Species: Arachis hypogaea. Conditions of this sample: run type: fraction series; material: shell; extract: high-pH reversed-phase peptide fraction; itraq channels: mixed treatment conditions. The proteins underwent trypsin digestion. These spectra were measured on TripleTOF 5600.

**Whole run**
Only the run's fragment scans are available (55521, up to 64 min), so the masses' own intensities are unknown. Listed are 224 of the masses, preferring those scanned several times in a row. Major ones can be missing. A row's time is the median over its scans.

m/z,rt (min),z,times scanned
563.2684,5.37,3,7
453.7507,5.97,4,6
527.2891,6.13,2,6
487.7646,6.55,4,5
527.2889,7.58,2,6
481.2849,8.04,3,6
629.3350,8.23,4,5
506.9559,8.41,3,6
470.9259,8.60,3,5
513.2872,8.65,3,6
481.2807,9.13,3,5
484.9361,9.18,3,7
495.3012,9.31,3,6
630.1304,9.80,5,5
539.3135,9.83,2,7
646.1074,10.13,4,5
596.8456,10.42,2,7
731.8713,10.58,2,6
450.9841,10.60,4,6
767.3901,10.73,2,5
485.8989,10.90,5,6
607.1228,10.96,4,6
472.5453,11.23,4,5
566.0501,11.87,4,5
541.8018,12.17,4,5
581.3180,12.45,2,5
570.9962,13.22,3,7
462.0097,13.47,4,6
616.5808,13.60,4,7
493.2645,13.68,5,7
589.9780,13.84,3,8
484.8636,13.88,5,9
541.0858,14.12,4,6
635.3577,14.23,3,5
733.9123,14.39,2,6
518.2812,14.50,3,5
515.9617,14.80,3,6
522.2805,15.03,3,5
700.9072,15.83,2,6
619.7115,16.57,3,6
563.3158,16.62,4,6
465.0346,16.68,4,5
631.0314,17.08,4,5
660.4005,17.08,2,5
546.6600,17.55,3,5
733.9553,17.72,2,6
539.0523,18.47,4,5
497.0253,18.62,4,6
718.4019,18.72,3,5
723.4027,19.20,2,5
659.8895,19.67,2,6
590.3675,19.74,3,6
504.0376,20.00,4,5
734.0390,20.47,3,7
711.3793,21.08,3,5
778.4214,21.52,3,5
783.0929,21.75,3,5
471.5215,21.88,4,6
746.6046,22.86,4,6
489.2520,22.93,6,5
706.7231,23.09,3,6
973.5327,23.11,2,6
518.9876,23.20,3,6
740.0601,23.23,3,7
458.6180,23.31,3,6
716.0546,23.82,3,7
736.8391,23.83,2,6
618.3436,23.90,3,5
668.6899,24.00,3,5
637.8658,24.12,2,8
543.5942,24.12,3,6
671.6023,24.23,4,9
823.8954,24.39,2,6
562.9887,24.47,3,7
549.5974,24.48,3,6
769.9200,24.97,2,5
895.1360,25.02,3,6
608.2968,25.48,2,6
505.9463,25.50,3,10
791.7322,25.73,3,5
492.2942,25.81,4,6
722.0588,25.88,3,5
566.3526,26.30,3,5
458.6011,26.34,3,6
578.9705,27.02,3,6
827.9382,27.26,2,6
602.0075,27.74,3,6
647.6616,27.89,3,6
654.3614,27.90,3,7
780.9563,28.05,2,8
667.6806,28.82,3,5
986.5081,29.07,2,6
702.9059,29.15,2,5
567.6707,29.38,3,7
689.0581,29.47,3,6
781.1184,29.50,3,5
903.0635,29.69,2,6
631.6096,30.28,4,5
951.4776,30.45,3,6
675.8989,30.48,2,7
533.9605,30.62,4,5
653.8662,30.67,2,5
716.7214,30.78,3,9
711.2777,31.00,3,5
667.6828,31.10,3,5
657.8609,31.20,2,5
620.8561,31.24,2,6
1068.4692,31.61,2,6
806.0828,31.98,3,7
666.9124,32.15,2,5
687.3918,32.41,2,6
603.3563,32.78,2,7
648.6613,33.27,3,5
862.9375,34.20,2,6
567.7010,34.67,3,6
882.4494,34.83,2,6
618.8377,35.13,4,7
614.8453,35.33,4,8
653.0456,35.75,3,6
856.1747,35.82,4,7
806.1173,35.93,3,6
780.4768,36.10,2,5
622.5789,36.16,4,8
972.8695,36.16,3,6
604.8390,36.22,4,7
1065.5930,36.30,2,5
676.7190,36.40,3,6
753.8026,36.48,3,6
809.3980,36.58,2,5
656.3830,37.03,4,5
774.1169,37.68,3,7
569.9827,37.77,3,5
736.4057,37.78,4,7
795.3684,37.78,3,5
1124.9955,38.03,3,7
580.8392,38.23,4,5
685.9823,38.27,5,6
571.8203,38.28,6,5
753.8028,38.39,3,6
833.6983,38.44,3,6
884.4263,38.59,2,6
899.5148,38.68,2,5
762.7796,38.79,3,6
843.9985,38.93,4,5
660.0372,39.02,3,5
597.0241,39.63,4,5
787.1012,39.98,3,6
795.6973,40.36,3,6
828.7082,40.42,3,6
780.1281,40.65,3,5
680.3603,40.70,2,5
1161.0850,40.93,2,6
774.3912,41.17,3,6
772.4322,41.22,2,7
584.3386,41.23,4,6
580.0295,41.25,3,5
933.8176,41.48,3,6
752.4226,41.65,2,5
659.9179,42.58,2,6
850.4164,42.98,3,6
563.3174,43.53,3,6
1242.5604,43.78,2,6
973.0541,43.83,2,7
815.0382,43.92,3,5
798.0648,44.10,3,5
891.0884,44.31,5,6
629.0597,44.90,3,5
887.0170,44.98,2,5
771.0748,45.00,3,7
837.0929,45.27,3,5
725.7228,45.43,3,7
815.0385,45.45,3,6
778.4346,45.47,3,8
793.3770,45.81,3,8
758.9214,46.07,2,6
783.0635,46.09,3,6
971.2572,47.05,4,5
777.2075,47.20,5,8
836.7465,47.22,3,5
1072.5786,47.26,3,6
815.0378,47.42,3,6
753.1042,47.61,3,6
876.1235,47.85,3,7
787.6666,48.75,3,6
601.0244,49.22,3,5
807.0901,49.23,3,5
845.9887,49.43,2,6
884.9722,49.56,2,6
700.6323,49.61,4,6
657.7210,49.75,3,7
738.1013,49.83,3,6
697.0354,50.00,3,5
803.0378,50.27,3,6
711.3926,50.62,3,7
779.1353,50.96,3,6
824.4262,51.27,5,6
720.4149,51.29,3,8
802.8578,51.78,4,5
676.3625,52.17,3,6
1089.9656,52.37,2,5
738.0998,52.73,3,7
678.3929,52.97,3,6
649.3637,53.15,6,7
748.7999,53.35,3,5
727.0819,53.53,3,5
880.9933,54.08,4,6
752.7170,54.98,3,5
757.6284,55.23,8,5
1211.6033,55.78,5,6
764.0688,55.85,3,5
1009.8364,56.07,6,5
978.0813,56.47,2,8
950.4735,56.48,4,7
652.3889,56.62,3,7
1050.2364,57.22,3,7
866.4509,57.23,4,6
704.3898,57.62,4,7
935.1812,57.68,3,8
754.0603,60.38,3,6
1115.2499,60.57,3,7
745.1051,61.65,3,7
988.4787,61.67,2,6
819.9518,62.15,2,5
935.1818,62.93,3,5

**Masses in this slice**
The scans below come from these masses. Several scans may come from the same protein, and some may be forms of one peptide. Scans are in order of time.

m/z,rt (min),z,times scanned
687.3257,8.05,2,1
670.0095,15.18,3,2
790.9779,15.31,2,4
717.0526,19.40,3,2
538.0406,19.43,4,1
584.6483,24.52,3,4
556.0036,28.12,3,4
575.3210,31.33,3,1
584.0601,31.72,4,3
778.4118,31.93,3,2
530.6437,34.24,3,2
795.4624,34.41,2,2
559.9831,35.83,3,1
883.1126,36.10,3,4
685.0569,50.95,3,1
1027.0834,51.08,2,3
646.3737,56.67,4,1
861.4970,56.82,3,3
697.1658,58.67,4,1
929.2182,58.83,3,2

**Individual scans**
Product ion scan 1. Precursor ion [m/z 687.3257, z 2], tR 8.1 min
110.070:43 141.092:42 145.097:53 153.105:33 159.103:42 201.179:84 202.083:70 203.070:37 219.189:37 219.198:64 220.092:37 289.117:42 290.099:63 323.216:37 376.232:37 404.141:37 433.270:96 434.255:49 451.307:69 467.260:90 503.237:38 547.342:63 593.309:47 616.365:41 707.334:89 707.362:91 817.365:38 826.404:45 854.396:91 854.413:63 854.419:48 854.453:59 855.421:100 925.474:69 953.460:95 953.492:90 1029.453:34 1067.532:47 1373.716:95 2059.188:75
Identified fragments: 220.092 [y2], 433.270 [b1], 593.309 [b2], 707.334 [b3], 854.413 [b4], 953.492 [b5], 1067.532 [b6], 202.083 [y2-H2O], 203.070 [y2-NH3], 289.117 [y3-H2O], 290.099 [y3-NH3], 404.141 [y4-NH3]
Best hit: [iTRAQ8plex]-QC[Carbamidomethyl]NFVNSNS [high]
Source protein: peroxidase (Ahy_A04g020868, A0A445DIV1)

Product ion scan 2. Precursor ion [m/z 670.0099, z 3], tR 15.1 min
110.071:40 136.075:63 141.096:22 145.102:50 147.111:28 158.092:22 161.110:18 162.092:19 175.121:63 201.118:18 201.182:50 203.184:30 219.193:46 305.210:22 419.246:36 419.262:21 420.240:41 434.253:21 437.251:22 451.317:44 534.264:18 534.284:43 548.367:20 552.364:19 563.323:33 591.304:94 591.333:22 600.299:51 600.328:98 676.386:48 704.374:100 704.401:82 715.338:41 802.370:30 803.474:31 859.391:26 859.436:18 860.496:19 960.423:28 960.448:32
Identified fragments: 175.121 [y1], 437.251 [y3], 715.338 [y5], 802.370 [y6], 859.391 [y7], 960.448 [y8], 420.240 [b1], 534.284 [b2], 591.304 [b3], 704.401 [b4], 158.092 [y1-NH3], 136.075 [immonium Y]
Best hit: [iTRAQ8plex]-N[Deamidated]NGIVGSTTGSN[Deamidated]YYVR [low] / [iTRAQ8plex]-NN[Deamidated]GIVGSTTGSN[Deamidated]YYVR [low]
Source protein: 26S proteasome regulatory subunit 6B homolog (Ahy_A01g003134, A0A445ESM3)

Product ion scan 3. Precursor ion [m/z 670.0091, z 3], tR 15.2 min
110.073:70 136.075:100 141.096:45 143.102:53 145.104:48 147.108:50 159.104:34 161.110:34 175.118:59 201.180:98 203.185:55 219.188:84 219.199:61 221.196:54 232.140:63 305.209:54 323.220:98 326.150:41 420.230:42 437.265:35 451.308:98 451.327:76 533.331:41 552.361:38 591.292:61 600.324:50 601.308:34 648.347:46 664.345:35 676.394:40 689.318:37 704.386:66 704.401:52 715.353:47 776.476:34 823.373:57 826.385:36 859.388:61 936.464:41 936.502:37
Identified fragments: 175.118 [y1], 600.324 [y4], 715.353 [y5], 859.388 [y7], 704.386 [b4], 420.230 [y3-NH3], 676.394 [a4], 136.075 [immonium Y], 305.209 [whole tag]
Best hit: [iTRAQ8plex]-N[Deamidated]NGIVGSTTGSN[Deamidated]YYVR [very low] / [iTRAQ8plex]-NN[Deamidated]GIVGSTTGSNYYVR at M+1 [very low] / [iTRAQ8plex]-NN[Deamidated]GIVGSTTGSN[Deamidated]YYVR [very low]
Source protein: 26S proteasome regulatory subunit 6B homolog (Ahy_A01g003134, A0A445ESM3), if the peptide is right

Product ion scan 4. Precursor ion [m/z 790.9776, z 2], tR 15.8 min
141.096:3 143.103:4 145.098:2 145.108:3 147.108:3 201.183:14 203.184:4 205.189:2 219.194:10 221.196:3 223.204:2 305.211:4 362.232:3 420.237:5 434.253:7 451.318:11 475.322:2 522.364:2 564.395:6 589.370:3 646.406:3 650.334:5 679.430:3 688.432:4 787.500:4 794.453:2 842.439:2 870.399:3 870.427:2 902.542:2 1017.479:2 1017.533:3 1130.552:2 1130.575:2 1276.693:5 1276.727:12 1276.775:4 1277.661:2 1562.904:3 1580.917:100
Identified fragments: 451.318 [y1], 564.395 [y2], 679.430 [y3], 794.453 [y4], 362.232 [b1], 475.322 [b2], 589.370 [b3], 688.432 [b4], 787.500 [b5], 902.542 [b6], 1017.533 [b7], 305.211 [whole tag]
Best hit: [iTRAQ8plex]-GLNVVN[Deamidated]DIK[iTRAQ8plex] [high]
Source protein: peroxidase (Ahy_A04g020868, A0A445DIV1)

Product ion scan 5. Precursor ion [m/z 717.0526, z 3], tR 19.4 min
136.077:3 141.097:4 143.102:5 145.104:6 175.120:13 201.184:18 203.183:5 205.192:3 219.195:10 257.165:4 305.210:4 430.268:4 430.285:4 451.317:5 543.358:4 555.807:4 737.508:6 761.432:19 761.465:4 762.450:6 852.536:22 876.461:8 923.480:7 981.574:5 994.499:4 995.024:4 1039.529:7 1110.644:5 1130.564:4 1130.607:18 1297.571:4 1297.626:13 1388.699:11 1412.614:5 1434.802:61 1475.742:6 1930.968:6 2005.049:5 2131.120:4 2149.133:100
Identified fragments: 175.120 [y1], 430.285 [y4], 543.358 [y5], 761.432 [y7], 876.461 [y8], 1039.529 [y9], 1297.626 [y11], 1412.614 [y12], 737.508 [b1], 852.536 [b2], 981.574 [b3], 1110.644 [b4], 555.807 [b4++], 1388.699 [b6], 1475.742 [b7], 257.165 [y2-NH3], 2149.133 [precursor], 136.077 [immonium Y], 305.210 [whole tag]
Best hit: [iTRAQ8plex]-K[iTRAQ8plex]DEEYDSMLGVVR [high]
Source protein: Gamma carbonic anhydrase 1 (Ahy_B06g086132, A0A444YWV3)

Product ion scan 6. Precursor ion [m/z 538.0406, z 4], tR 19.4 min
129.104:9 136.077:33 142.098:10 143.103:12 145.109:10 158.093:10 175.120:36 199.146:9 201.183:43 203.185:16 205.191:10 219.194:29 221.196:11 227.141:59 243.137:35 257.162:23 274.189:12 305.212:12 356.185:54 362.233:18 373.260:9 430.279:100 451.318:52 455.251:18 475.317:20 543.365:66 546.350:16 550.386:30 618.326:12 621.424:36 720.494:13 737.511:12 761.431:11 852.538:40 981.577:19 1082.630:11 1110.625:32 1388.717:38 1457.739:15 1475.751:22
The same neutral mass as scan 5, in a different charge state and at about the same time. Recurring here: scan 5's b3, b4, b6, b7, y1, y4, y5 and y7.
Identified fragments: 175.120 [y1], 274.189 [y2], 373.260 [y3], 430.279 [y4], 543.365 [y5], 761.431 [y7], 737.511 [b1], 852.538 [b2], 981.577 [b3], 1110.625 [b4], 1388.717 [b6], 1475.751 [b7], 158.093 [y1-NH3], 257.162 [y2-NH3], 1457.739 [b7-H2O], 1082.630 [a4], 199.146 [VV internal], 136.077 [immonium Y], 305.212 [whole tag]
Best hit: [iTRAQ8plex]-K[iTRAQ8plex]DEEYDSMLGVVR [high]
Source protein: Gamma carbonic anhydrase 1 (Ahy_B06g086132, A0A444YWV3)

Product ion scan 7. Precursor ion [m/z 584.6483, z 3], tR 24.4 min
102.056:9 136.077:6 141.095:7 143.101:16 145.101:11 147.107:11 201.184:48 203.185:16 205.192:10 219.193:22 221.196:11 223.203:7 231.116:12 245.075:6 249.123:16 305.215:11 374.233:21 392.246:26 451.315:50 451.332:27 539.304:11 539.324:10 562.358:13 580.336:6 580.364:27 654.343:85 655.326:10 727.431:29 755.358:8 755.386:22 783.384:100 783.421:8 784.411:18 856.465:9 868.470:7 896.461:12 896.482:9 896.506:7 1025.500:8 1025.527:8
Identified fragments: 451.315 [y1], 580.364 [y2], 727.431 [y3], 856.465 [y4], 392.246 [b1], 539.304 [b2], 654.343 [b3], 783.384 [b4], 896.461 [b5], 1025.500 [b6], 562.358 [y2-H2O], 755.386 [a4], 868.470 [a5], 245.075 [DE internal], 102.056 [immonium E], 305.215 [whole tag]
Best hit: [iTRAQ8plex]-SFDEIEFEK[iTRAQ8plex] [high]
Source protein: Gamma carbonic anhydrase 1 (Ahy_B06g086132, A0A444YWV3)

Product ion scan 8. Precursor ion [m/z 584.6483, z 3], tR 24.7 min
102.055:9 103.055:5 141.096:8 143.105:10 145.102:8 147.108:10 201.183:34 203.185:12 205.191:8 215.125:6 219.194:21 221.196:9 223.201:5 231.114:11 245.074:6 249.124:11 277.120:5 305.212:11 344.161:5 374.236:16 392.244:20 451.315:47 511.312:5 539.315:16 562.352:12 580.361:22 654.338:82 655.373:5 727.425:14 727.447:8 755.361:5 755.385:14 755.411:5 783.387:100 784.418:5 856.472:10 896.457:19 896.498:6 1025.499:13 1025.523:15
Same precursor as scan 7 and at about the same time. Shared peaks include that scan's b3, b4, b5, b6, y1, y2, y3 and y4.
Identified fragments: 451.315 [y1], 580.361 [y2], 727.425 [y3], 856.472 [y4], 392.244 [b1], 539.315 [b2], 654.338 [b3], 783.387 [b4], 896.457 [b5], 1025.499 [b6], 562.352 [y2-H2O], 511.312 [a2], 755.385 [a4], 249.124 [EF-CO internal], 277.120 [EF internal], 102.055 [immonium E], 305.212 [whole tag]
Best hit: [iTRAQ8plex]-SFDEIEFEK[iTRAQ8plex] [high]
Source protein: Gamma carbonic anhydrase 1 (Ahy_B06g086132, A0A444YWV3)

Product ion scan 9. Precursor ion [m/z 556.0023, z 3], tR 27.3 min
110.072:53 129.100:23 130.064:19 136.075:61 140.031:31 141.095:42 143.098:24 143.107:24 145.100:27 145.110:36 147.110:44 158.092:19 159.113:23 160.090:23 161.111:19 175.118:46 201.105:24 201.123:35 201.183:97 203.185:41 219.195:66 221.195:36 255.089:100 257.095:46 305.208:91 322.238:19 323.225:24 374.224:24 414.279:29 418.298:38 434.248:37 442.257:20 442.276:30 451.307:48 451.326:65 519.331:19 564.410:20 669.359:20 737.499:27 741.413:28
Identified fragments: -
Best hit: no reliable match

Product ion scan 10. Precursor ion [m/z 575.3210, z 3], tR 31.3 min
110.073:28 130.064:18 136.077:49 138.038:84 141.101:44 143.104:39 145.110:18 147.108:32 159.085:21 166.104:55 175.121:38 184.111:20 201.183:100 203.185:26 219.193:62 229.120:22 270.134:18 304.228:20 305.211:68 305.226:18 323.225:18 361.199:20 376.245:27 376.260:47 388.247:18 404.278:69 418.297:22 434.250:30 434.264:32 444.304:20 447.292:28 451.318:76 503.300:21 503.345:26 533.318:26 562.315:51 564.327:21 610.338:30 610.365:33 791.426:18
Identified fragments: 175.121 [y1], 503.300 [y4], 404.278 [b1], 503.345 [b2], 305.211 [whole tag]
Best hit: [iTRAQ8plex]-VVGQSADLFSLQR [low]
Source protein: Uncharacterized protein (Ahy_B03g063492, A0A444ZXB3), if the peptide is right

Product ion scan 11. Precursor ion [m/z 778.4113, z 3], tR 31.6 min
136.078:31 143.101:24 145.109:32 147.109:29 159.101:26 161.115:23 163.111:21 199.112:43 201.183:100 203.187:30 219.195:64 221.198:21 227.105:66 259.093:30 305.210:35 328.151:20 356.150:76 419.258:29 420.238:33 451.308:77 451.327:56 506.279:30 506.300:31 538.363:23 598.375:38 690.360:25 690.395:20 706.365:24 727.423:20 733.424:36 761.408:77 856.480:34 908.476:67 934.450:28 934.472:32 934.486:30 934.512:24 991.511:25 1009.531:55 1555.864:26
Identified fragments: 451.327 [y1], 598.375 [y2], 727.423 [y3], 856.480 [y4], 506.279 [b3], 690.360 [b5], 761.408 [b6], 908.476 [b7], 1009.531 [b8], 934.472 [y14-NH3++], 991.511 [b8-H2O], 328.151 [TPE internal], 305.210 [whole tag]
Best hit: [iTRAQ8plex]-SGGPSAFTPEEIEEFK[iTRAQ8plex] [high]
Source protein: DNA replication licensing factor MCM5 (Ahy_B01g055234, A0A445AVK6)

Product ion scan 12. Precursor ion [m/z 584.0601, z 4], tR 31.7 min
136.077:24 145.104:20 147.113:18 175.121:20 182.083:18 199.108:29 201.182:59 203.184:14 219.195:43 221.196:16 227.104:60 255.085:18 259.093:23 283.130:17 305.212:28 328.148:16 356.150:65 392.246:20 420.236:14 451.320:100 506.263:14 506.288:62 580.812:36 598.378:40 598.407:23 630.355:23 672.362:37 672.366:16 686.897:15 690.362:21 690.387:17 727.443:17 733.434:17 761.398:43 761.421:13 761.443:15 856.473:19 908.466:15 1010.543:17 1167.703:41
The same neutral mass as scan 11, in a different charge state and at about the same time. Recurring here: that scan's b3, b5, b6, b7, y1, y2 and y4.
Identified fragments: 451.320 [y1], 598.378 [y2], 727.443 [y3], 856.473 [y4], 392.246 [b1], 506.288 [b3], 690.362 [b5], 761.421 [b6], 908.466 [b7], 672.362 [b5-H2O], 328.148 [TPE internal], 305.212 [whole tag]
Best hit: [iTRAQ8plex]-SGGPSAFTPEEIEEFK[iTRAQ8plex] [high]
Source protein: DNA replication licensing factor MCM5 (Ahy_B01g055234, A0A445AVK6)

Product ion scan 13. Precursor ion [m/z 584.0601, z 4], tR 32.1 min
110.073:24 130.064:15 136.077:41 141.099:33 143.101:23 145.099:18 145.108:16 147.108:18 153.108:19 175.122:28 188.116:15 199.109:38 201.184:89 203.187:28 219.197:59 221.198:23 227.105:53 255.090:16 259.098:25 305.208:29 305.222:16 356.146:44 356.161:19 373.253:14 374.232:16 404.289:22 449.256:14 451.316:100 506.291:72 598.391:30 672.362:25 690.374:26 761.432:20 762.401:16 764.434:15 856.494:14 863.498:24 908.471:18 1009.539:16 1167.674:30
Same precursor as scan 12 and at about the same time. Shared peaks include scan 12's b3, b5, b7, y1 and y2.
Identified fragments: 451.316 [y1], 598.391 [y2], 506.291 [b3], 690.374 [b5], 908.471 [b7], 1009.539 [b8], 672.362 [b5-H2O], 356.146 [PEE internal]
Best hit: [iTRAQ8plex]-SGGPSAFTPEEIEEFK[iTRAQ8plex] [fairly high]
Source protein: DNA replication licensing factor MCM5 (Ahy_B01g055234, A0A445AVK6)

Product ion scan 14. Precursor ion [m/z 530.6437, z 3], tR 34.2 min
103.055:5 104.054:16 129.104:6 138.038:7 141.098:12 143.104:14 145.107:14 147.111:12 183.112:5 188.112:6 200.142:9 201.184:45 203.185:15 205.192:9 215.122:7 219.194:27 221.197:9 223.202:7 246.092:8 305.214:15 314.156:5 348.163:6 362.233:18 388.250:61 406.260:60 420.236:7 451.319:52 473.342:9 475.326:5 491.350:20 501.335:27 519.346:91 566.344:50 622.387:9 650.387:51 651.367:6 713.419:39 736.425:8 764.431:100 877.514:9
Identified fragments: 451.319 [y1], 566.344 [y2], 713.419 [y3], 406.260 [b1], 519.346 [b2], 650.387 [b3], 764.431 [b4], 877.514 [b5], 501.335 [b2-H2O], 491.350 [a2], 622.387 [a3], 246.092 [MN internal], 104.054 [immonium M], 305.214 [whole tag]
Best hit: [iTRAQ8plex]-TLMNIFDK[iTRAQ8plex] [high]
Source protein: Gamma carbonic anhydrase 1 (Ahy_B06g086132, A0A444YWV3)

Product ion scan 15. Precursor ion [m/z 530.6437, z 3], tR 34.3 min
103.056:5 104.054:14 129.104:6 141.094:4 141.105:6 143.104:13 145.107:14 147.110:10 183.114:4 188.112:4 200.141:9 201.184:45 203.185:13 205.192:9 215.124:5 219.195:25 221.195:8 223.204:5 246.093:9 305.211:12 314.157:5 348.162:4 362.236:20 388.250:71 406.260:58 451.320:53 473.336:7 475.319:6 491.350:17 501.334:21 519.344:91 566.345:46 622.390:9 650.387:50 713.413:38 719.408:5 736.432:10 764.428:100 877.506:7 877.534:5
The same precursor as scan 14 and at about the same time. The peaks in common include that scan's b1, b2, b3, b4, b5, y1, y2 and y3.
Identified fragments: 451.320 [y1], 566.345 [y2], 713.413 [y3], 406.260 [b1], 519.344 [b2], 650.387 [b3], 764.428 [b4], 877.506 [b5], 501.334 [b2-H2O], 491.350 [a2], 622.390 [a3], 736.432 [a4], 104.054 [immonium M], 305.211 [whole tag]
Best hit: [iTRAQ8plex]-TLMNIFDK[iTRAQ8plex] [high]
Source protein: Gamma carbonic anhydrase 1 (Ahy_B06g086132, A0A444YWV3)

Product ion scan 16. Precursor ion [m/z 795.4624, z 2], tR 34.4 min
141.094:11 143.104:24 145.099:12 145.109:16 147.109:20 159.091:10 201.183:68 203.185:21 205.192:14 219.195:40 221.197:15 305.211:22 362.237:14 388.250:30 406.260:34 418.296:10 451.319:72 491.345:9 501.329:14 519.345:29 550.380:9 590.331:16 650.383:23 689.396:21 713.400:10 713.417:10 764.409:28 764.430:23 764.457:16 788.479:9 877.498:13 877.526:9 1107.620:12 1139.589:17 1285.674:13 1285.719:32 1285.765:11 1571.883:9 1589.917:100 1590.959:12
The same neutral mass as scan 14, at another charge and at about the same time. Recurring here: that scan's b1, b2, b3, b4, b5, y1 and y3.
Identified fragments: 451.319 [y1], 713.417 [y3], 406.260 [b1], 519.345 [b2], 650.383 [b3], 764.430 [b4], 877.498 [b5], 501.329 [b2-H2O], 491.345 [a2], 1589.917 [precursor], 305.211 [whole tag]
Best hit: [iTRAQ8plex]-TLMNIFDK[iTRAQ8plex] [high]
Source protein: Gamma carbonic anhydrase 1 (Ahy_B06g086132, A0A444YWV3)

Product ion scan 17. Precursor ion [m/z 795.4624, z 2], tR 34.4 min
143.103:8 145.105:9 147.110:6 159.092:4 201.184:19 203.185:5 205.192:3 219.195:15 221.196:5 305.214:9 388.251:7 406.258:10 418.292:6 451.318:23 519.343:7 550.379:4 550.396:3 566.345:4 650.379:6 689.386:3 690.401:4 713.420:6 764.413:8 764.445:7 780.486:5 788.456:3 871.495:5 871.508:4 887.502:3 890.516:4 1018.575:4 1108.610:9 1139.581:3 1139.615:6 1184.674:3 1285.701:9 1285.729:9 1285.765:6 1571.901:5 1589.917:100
The same precursor as scan 16 and at about the same time. Shared peaks include scan 16's b1, b2, b3, b4, y1 and y3.
Identified fragments: 451.318 [y1], 566.345 [y2], 713.420 [y3], 1184.674 [y7], 406.258 [b1], 519.343 [b2], 650.379 [b3], 764.413 [b4], 1139.615 [b7], 1589.917 [precursor], 305.214 [whole tag]
Best hit: [iTRAQ8plex]-TLMNIFDK[iTRAQ8plex] [high]
Source protein: Gamma carbonic anhydrase 1 (Ahy_B06g086132, A0A444YWV3)

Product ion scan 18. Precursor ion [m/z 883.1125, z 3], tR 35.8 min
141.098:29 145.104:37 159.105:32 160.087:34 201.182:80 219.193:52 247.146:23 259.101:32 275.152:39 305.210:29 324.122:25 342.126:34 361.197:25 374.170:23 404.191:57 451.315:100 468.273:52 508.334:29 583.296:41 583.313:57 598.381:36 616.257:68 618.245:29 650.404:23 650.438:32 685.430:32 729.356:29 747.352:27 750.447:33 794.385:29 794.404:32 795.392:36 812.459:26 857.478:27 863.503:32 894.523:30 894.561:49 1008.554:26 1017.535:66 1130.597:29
Identified fragments: 451.315 [y1], 508.334 [y2], 650.404 [y4], 894.523 [y6], 1008.554 [y7], 468.273 [b1], 583.296 [b2], 794.404 [b4], 374.170 [PFE internal], 305.210 [whole tag]
Best hit: [iTRAQ8plex]-YDPNPFEEDEVNPFAAGK[iTRAQ8plex] [fairly high]
Source protein: Secretory carrier-associated membrane protein (Ahy_B03g066912, A0A445A574)

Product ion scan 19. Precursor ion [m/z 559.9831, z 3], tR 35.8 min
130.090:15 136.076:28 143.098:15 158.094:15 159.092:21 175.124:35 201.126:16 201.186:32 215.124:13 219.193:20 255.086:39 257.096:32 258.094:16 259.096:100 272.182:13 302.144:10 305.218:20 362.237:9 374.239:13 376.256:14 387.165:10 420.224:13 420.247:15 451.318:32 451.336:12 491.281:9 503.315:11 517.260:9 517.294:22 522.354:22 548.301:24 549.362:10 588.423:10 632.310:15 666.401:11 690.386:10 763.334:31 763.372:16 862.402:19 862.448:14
Identified fragments: 451.318 [y1], 522.354 [y2], 420.247 [b1], 517.294 [b2]
Best hit: [iTRAQ8plex]-DPIPNSNNAK[iTRAQ8plex] [low]
Source protein: Transmembrane protein (Ahy_B08g089722, A0A444XYP8), if the peptide is right

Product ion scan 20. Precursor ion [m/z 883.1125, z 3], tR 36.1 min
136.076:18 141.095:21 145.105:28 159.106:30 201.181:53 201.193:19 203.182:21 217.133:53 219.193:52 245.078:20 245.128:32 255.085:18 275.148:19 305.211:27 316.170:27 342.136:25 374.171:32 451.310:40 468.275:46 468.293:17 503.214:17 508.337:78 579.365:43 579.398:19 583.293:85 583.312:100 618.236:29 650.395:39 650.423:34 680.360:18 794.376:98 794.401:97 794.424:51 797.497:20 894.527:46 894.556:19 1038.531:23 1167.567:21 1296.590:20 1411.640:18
The same precursor as scan 18 and at about the same time. The peaks in common include that scan's b1, b4, y1, y2 and y6.
Identified fragments: 451.310 [y1], 508.337 [y2], 650.423 [y4], 797.497 [y5], 894.527 [y6], 468.275 [b1], 583.312 [b2], 680.360 [b3], 794.401 [b4], 1038.531 [b6], 1167.567 [b7], 1296.590 [b8], 1411.640 [b9], 374.171 [PFE internal], 503.214 [PFEE internal], 136.076 [immonium Y], 305.211 [whole tag]
Best hit: [iTRAQ8plex]-YDPNPFEEDEVNPFAAGK[iTRAQ8plex] [high]
Source protein: Secretory carrier-associated membrane protein (Ahy_B03g066912, A0A445A574)

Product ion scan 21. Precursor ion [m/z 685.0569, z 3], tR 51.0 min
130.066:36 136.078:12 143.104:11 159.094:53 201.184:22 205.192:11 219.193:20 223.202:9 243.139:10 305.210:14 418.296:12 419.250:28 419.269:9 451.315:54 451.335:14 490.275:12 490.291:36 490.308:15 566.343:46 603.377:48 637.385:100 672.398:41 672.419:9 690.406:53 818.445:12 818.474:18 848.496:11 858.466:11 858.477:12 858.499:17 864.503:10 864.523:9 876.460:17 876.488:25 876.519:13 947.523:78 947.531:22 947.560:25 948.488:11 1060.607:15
Identified fragments: 451.315 [y1], 566.343 [y2], 637.385 [y3], 864.503 [y5], 419.250 [b1], 490.291 [b2], 603.377 [b3], 690.406 [b4], 876.488 [b5], 947.523 [b6], 1060.607 [b7], 672.398 [b4-H2O], 858.477 [b5-H2O], 159.094 [immonium W], 305.210 [whole tag]
Best hit: [iTRAQ8plex]-NALSWALENLADK[iTRAQ8plex] [high]
Source protein: UspA domain-containing protein (Ahy_A02g006994, A0A445AJS0)

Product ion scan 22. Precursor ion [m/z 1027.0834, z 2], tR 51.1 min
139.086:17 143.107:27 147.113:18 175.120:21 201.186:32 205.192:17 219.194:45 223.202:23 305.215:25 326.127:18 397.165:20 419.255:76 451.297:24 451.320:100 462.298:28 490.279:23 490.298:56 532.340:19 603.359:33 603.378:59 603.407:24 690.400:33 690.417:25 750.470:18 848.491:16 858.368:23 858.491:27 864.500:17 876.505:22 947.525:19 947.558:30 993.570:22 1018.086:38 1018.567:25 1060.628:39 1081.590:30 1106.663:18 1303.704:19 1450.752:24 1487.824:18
Same neutral mass as scan 21, in a different charge state and at about the same time. The peaks in common include scan 21's b2, b3, b4, b5, b6, b7, y1 and y5.
Identified fragments: 451.320 [y1], 750.470 [y4], 864.500 [y5], 993.570 [y6], 1106.663 [y7], 419.255 [b1], 490.298 [b2], 603.378 [b3], 690.417 [b4], 876.505 [b5], 947.525 [b6], 1060.628 [b7], 1303.704 [b9], 1487.824 [b11], 858.491 [b5-H2O], 462.298 [a2], 1018.086 [precursor-H2O++], 1018.567 [precursor-NH3++], 305.215 [whole tag]
Best hit: [iTRAQ8plex]-NALSWALENLADK[iTRAQ8plex] [high]
Source protein: UspA domain-containing protein (Ahy_A02g006994, A0A445AJS0)

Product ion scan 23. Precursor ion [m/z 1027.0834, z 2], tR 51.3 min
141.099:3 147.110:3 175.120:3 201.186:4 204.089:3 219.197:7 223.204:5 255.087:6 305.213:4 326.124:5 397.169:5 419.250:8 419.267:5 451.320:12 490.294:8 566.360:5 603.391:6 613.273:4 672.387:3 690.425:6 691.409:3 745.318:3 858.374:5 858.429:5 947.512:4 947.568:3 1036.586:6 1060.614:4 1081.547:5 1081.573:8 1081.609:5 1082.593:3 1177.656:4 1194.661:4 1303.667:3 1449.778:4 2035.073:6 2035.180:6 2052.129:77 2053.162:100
The same precursor as scan 22 and at about the same time. The peaks in common include that scan's b1, b2, b6, b7 and y1.
Identified fragments: 451.320 [y1], 1177.656 [y8], 419.250 [b1], 490.294 [b2], 947.512 [b6], 1060.614 [b7], 1303.667 [b9], 672.387 [b4-H2O], 305.213 [whole tag]
Best hit: [iTRAQ8plex]-NALSWALENLADK[iTRAQ8plex] [fairly high]
Source protein: UspA domain-containing protein (Ahy_A02g006994, A0A445AJS0)

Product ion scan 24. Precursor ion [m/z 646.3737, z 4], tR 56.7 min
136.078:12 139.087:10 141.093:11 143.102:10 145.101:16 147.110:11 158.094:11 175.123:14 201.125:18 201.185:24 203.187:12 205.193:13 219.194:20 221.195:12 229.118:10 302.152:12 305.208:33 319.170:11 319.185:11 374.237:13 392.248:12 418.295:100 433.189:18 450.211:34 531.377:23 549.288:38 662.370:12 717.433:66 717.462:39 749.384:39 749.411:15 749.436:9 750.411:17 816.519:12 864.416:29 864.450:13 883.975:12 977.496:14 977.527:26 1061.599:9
Identified fragments: 319.170 [y3], 450.211 [y4], 549.288 [y5], 662.370 [y6], 749.384 [y7], 864.416 [y8], 977.496 [y9], 883.975 [y13++], 418.295 [b1], 531.377 [b2], 717.433 [b4], 816.519 [b5], 158.094 [y1-NH3], 433.189 [y4-NH3], 229.118 [LD internal]
Best hit: [iTRAQ8plex]-LLDAVEDLK[iTRAQ8plex]LDSIVMGSR [high]
Source protein: UspA domain-containing protein (Ahy_A02g006994, A0A445AJS0)

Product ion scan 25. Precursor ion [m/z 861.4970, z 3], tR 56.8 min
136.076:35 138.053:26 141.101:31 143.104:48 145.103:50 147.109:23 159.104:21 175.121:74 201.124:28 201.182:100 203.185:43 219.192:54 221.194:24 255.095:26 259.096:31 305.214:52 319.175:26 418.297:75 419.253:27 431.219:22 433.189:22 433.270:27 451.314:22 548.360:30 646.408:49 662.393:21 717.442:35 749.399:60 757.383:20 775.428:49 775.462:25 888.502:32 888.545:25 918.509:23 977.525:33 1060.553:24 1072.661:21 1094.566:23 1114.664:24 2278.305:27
The same neutral mass as scan 24, in a different charge state and at about the same time. Recurring here: that scan's b1, b4, y3 and y7.
Identified fragments: 175.121 [y1], 319.175 [y3], 749.399 [y7], 977.525 [y9], 418.297 [b1], 646.408 [b3], 717.442 [b4], 433.189 [y4-NH3], 305.214 [whole tag]
Best hit: [iTRAQ8plex]-LLDAVEDLK[iTRAQ8plex]LDSIVMGSR [fairly high]
Source protein: UspA domain-containing protein (Ahy_A02g006994, A0A445AJS0)

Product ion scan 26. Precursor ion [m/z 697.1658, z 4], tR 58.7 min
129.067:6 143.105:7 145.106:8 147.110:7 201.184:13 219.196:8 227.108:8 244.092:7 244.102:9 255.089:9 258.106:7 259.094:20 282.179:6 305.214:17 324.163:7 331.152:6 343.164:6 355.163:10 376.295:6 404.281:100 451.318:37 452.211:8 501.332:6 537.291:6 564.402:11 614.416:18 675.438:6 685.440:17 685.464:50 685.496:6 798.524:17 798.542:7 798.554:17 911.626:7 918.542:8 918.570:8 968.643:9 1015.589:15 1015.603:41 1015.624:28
Identified fragments: 451.318 [y1], 564.402 [y2], 918.570 [y5], 1015.603 [y6], 404.281 [b1], 501.332 [b2], 614.416 [b3], 685.464 [b4], 798.542 [b5], 911.626 [b6], 968.643 [b7], 675.438 [y3-NH3], 129.067 [GA internal], 244.092 [DQ internal], 258.106 [EQ internal], 282.179 [PIA internal], 343.164 [VDQ internal], 355.163 [PEQ internal], 452.211 [PPEQ internal], 305.214 [whole tag]
Best hit: [iTRAQ8plex]-VPIALLGAEVDQFLPPEQLK[iTRAQ8plex] [high]
Source protein: Dienelactone hydrolase domain-containing protein (Ahy_A04g021311, A0A445DKE3)

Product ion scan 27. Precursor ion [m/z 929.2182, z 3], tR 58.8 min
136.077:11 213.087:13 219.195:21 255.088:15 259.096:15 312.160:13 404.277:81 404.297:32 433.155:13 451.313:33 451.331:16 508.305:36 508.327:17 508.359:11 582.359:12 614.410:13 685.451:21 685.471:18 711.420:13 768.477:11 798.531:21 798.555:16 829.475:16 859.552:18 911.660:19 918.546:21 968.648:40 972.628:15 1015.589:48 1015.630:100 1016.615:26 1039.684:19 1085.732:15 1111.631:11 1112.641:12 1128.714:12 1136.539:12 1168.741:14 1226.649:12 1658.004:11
The same neutral mass as scan 26, at another charge and at about the same time. Recurring here: that scan's b1, b3, b4, b5, b7, y1 and y6.
Identified fragments: 451.313 [y1], 918.546 [y5], 1015.589 [y6], 508.305 [y6++], 404.277 [b1], 614.410 [b3], 685.451 [b4], 798.531 [b5], 968.648 [b7], 1039.684 [b8], 1168.741 [b9]
Best hit: [iTRAQ8plex]-VPIALLGAEVDQFLPPEQLK[iTRAQ8plex] [high]
Source protein: Dienelactone hydrolase domain-containing protein (Ahy_A04g021311, A0A445DKE3)

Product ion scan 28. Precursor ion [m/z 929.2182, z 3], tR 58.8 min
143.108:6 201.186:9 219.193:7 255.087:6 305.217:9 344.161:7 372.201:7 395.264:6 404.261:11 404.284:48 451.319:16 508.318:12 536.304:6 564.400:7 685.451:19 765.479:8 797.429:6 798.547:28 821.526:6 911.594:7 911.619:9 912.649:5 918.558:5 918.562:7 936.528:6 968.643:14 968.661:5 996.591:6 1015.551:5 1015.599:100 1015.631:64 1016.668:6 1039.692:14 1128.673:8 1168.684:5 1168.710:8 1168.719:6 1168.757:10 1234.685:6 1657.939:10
Same precursor as scan 27 and at about the same time. Shared peaks include that scan's b5, b7, b8, b9, y1, y5, y6 and y6++.
Identified fragments: 451.319 [y1], 564.400 [y2], 918.558 [y5], 1015.599 [y6], 508.318 [y6++], 1128.673 [y7], 404.284 [b1], 685.451 [b4], 798.547 [b5], 911.619 [b6], 968.643 [b7], 1039.692 [b8], 1168.719 [b9], 1657.939 [b13], 395.264 [PIAL internal]
Best hit: [iTRAQ8plex]-VPIALLGAEVDQFLPPEQLK[iTRAQ8plex] [high]
Source protein: Dienelactone hydrolase domain-containing protein (Ahy_A04g021311, A0A445DKE3)

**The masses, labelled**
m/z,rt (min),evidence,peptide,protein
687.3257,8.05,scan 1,[iTRAQ8plex]-QC[Carbamidomethyl]NFVNSNS,peroxidase (A0A445DIV1)
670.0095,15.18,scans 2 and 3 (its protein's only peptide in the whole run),[iTRAQ8plex]-N[Deamidated]NGIVGSTTGSN[Deamidated]YYVR (site uncertain),26S proteasome regulatory subunit 6B homolog (A0A445ESM3) (rests on one peptide)
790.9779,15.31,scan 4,[iTRAQ8plex]-GLNVVN[Deamidated]DIK[iTRAQ8plex],peroxidase (A0A445DIV1)
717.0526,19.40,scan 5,[iTRAQ8plex]-K[iTRAQ8plex]DEEYDSMLGVVR,Gamma carbonic anhydrase 1 (A0A444YWV3)
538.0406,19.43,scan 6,[iTRAQ8plex]-K[iTRAQ8plex]DEEYDSMLGVVR,Gamma carbonic anhydrase 1 (A0A444YWV3)
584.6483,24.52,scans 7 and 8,[iTRAQ8plex]-SFDEIEFEK[iTRAQ8plex],Gamma carbonic anhydrase 1 (A0A444YWV3)
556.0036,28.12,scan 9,unknown,-
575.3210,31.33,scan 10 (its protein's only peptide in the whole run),[iTRAQ8plex]-VVGQSADLFSLQR (uncertain),"Uncharacterized protein (A0A444ZXB3), if the peptide is right (rests on one peptide)"
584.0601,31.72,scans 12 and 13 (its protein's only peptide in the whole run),[iTRAQ8plex]-SGGPSAFTPEEIEEFK[iTRAQ8plex],DNA replication licensing factor MCM5 (A0A445AVK6) (rests on one peptide)
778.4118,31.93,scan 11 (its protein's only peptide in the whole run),[iTRAQ8plex]-SGGPSAFTPEEIEEFK[iTRAQ8plex],DNA replication licensing factor MCM5 (A0A445AVK6) (rests on one peptide)
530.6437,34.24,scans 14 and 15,[iTRAQ8plex]-TLMNIFDK[iTRAQ8plex],Gamma carbonic anhydrase 1 (A0A444YWV3)
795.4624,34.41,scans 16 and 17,[iTRAQ8plex]-TLMNIFDK[iTRAQ8plex],Gamma carbonic anhydrase 1 (A0A444YWV3)
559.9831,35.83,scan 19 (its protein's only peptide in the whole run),[iTRAQ8plex]-DPIPNSNNAK[iTRAQ8plex] (uncertain),"Transmembrane protein (A0A444XYP8), if the peptide is right (rests on one peptide)"
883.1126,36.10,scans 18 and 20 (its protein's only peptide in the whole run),[iTRAQ8plex]-YDPNPFEEDEVNPFAAGK[iTRAQ8plex],Secretory carrier-associated membrane protein (A0A445A574) (rests on one peptide)
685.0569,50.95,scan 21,[iTRAQ8plex]-NALSWALENLADK[iTRAQ8plex],UspA domain-containing protein (A0A445AJS0)
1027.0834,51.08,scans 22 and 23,[iTRAQ8plex]-NALSWALENLADK[iTRAQ8plex],UspA domain-containing protein (A0A445AJS0)
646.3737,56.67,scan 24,[iTRAQ8plex]-LLDAVEDLK[iTRAQ8plex]LDSIVMGSR,UspA domain-containing protein (A0A445AJS0)
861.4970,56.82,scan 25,[iTRAQ8plex]-LLDAVEDLK[iTRAQ8plex]LDSIVMGSR,UspA domain-containing protein (A0A445AJS0)
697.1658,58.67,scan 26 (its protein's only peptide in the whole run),[iTRAQ8plex]-VPIALLGAEVDQFLPPEQLK[iTRAQ8plex],Dienelactone hydrolase domain-containing protein (A0A445DKE3) (rests on one peptide)
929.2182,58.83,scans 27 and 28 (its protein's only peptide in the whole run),[iTRAQ8plex]-VPIALLGAEVDQFLPPEQLK[iTRAQ8plex],Dienelactone hydrolase domain-containing protein (A0A445DKE3) (rests on one peptide)

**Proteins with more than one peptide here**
- Scans 1 and 4: 2 peptides of peroxidase (Ahy_A04g020868, A0A445DIV1). These scans cover residues 469-477 and 692-700 of its 1189 residues.
- Scans 5, 6, 7, 8, 14, 15, 16 and 17: 3 peptides of Gamma carbonic anhydrase 1 (Ahy_B06g086132, A0A444YWV3). These scans cover residues 44-51, 221-229 and 238-250 of its 273 residues.
- Scans 21, 22, 23, 24 and 25: 2 peptides of UspA domain-containing protein (Ahy_A02g006994, A0A445AJS0). These scans cover residues 19-31 and 111-128 of its 164 residues.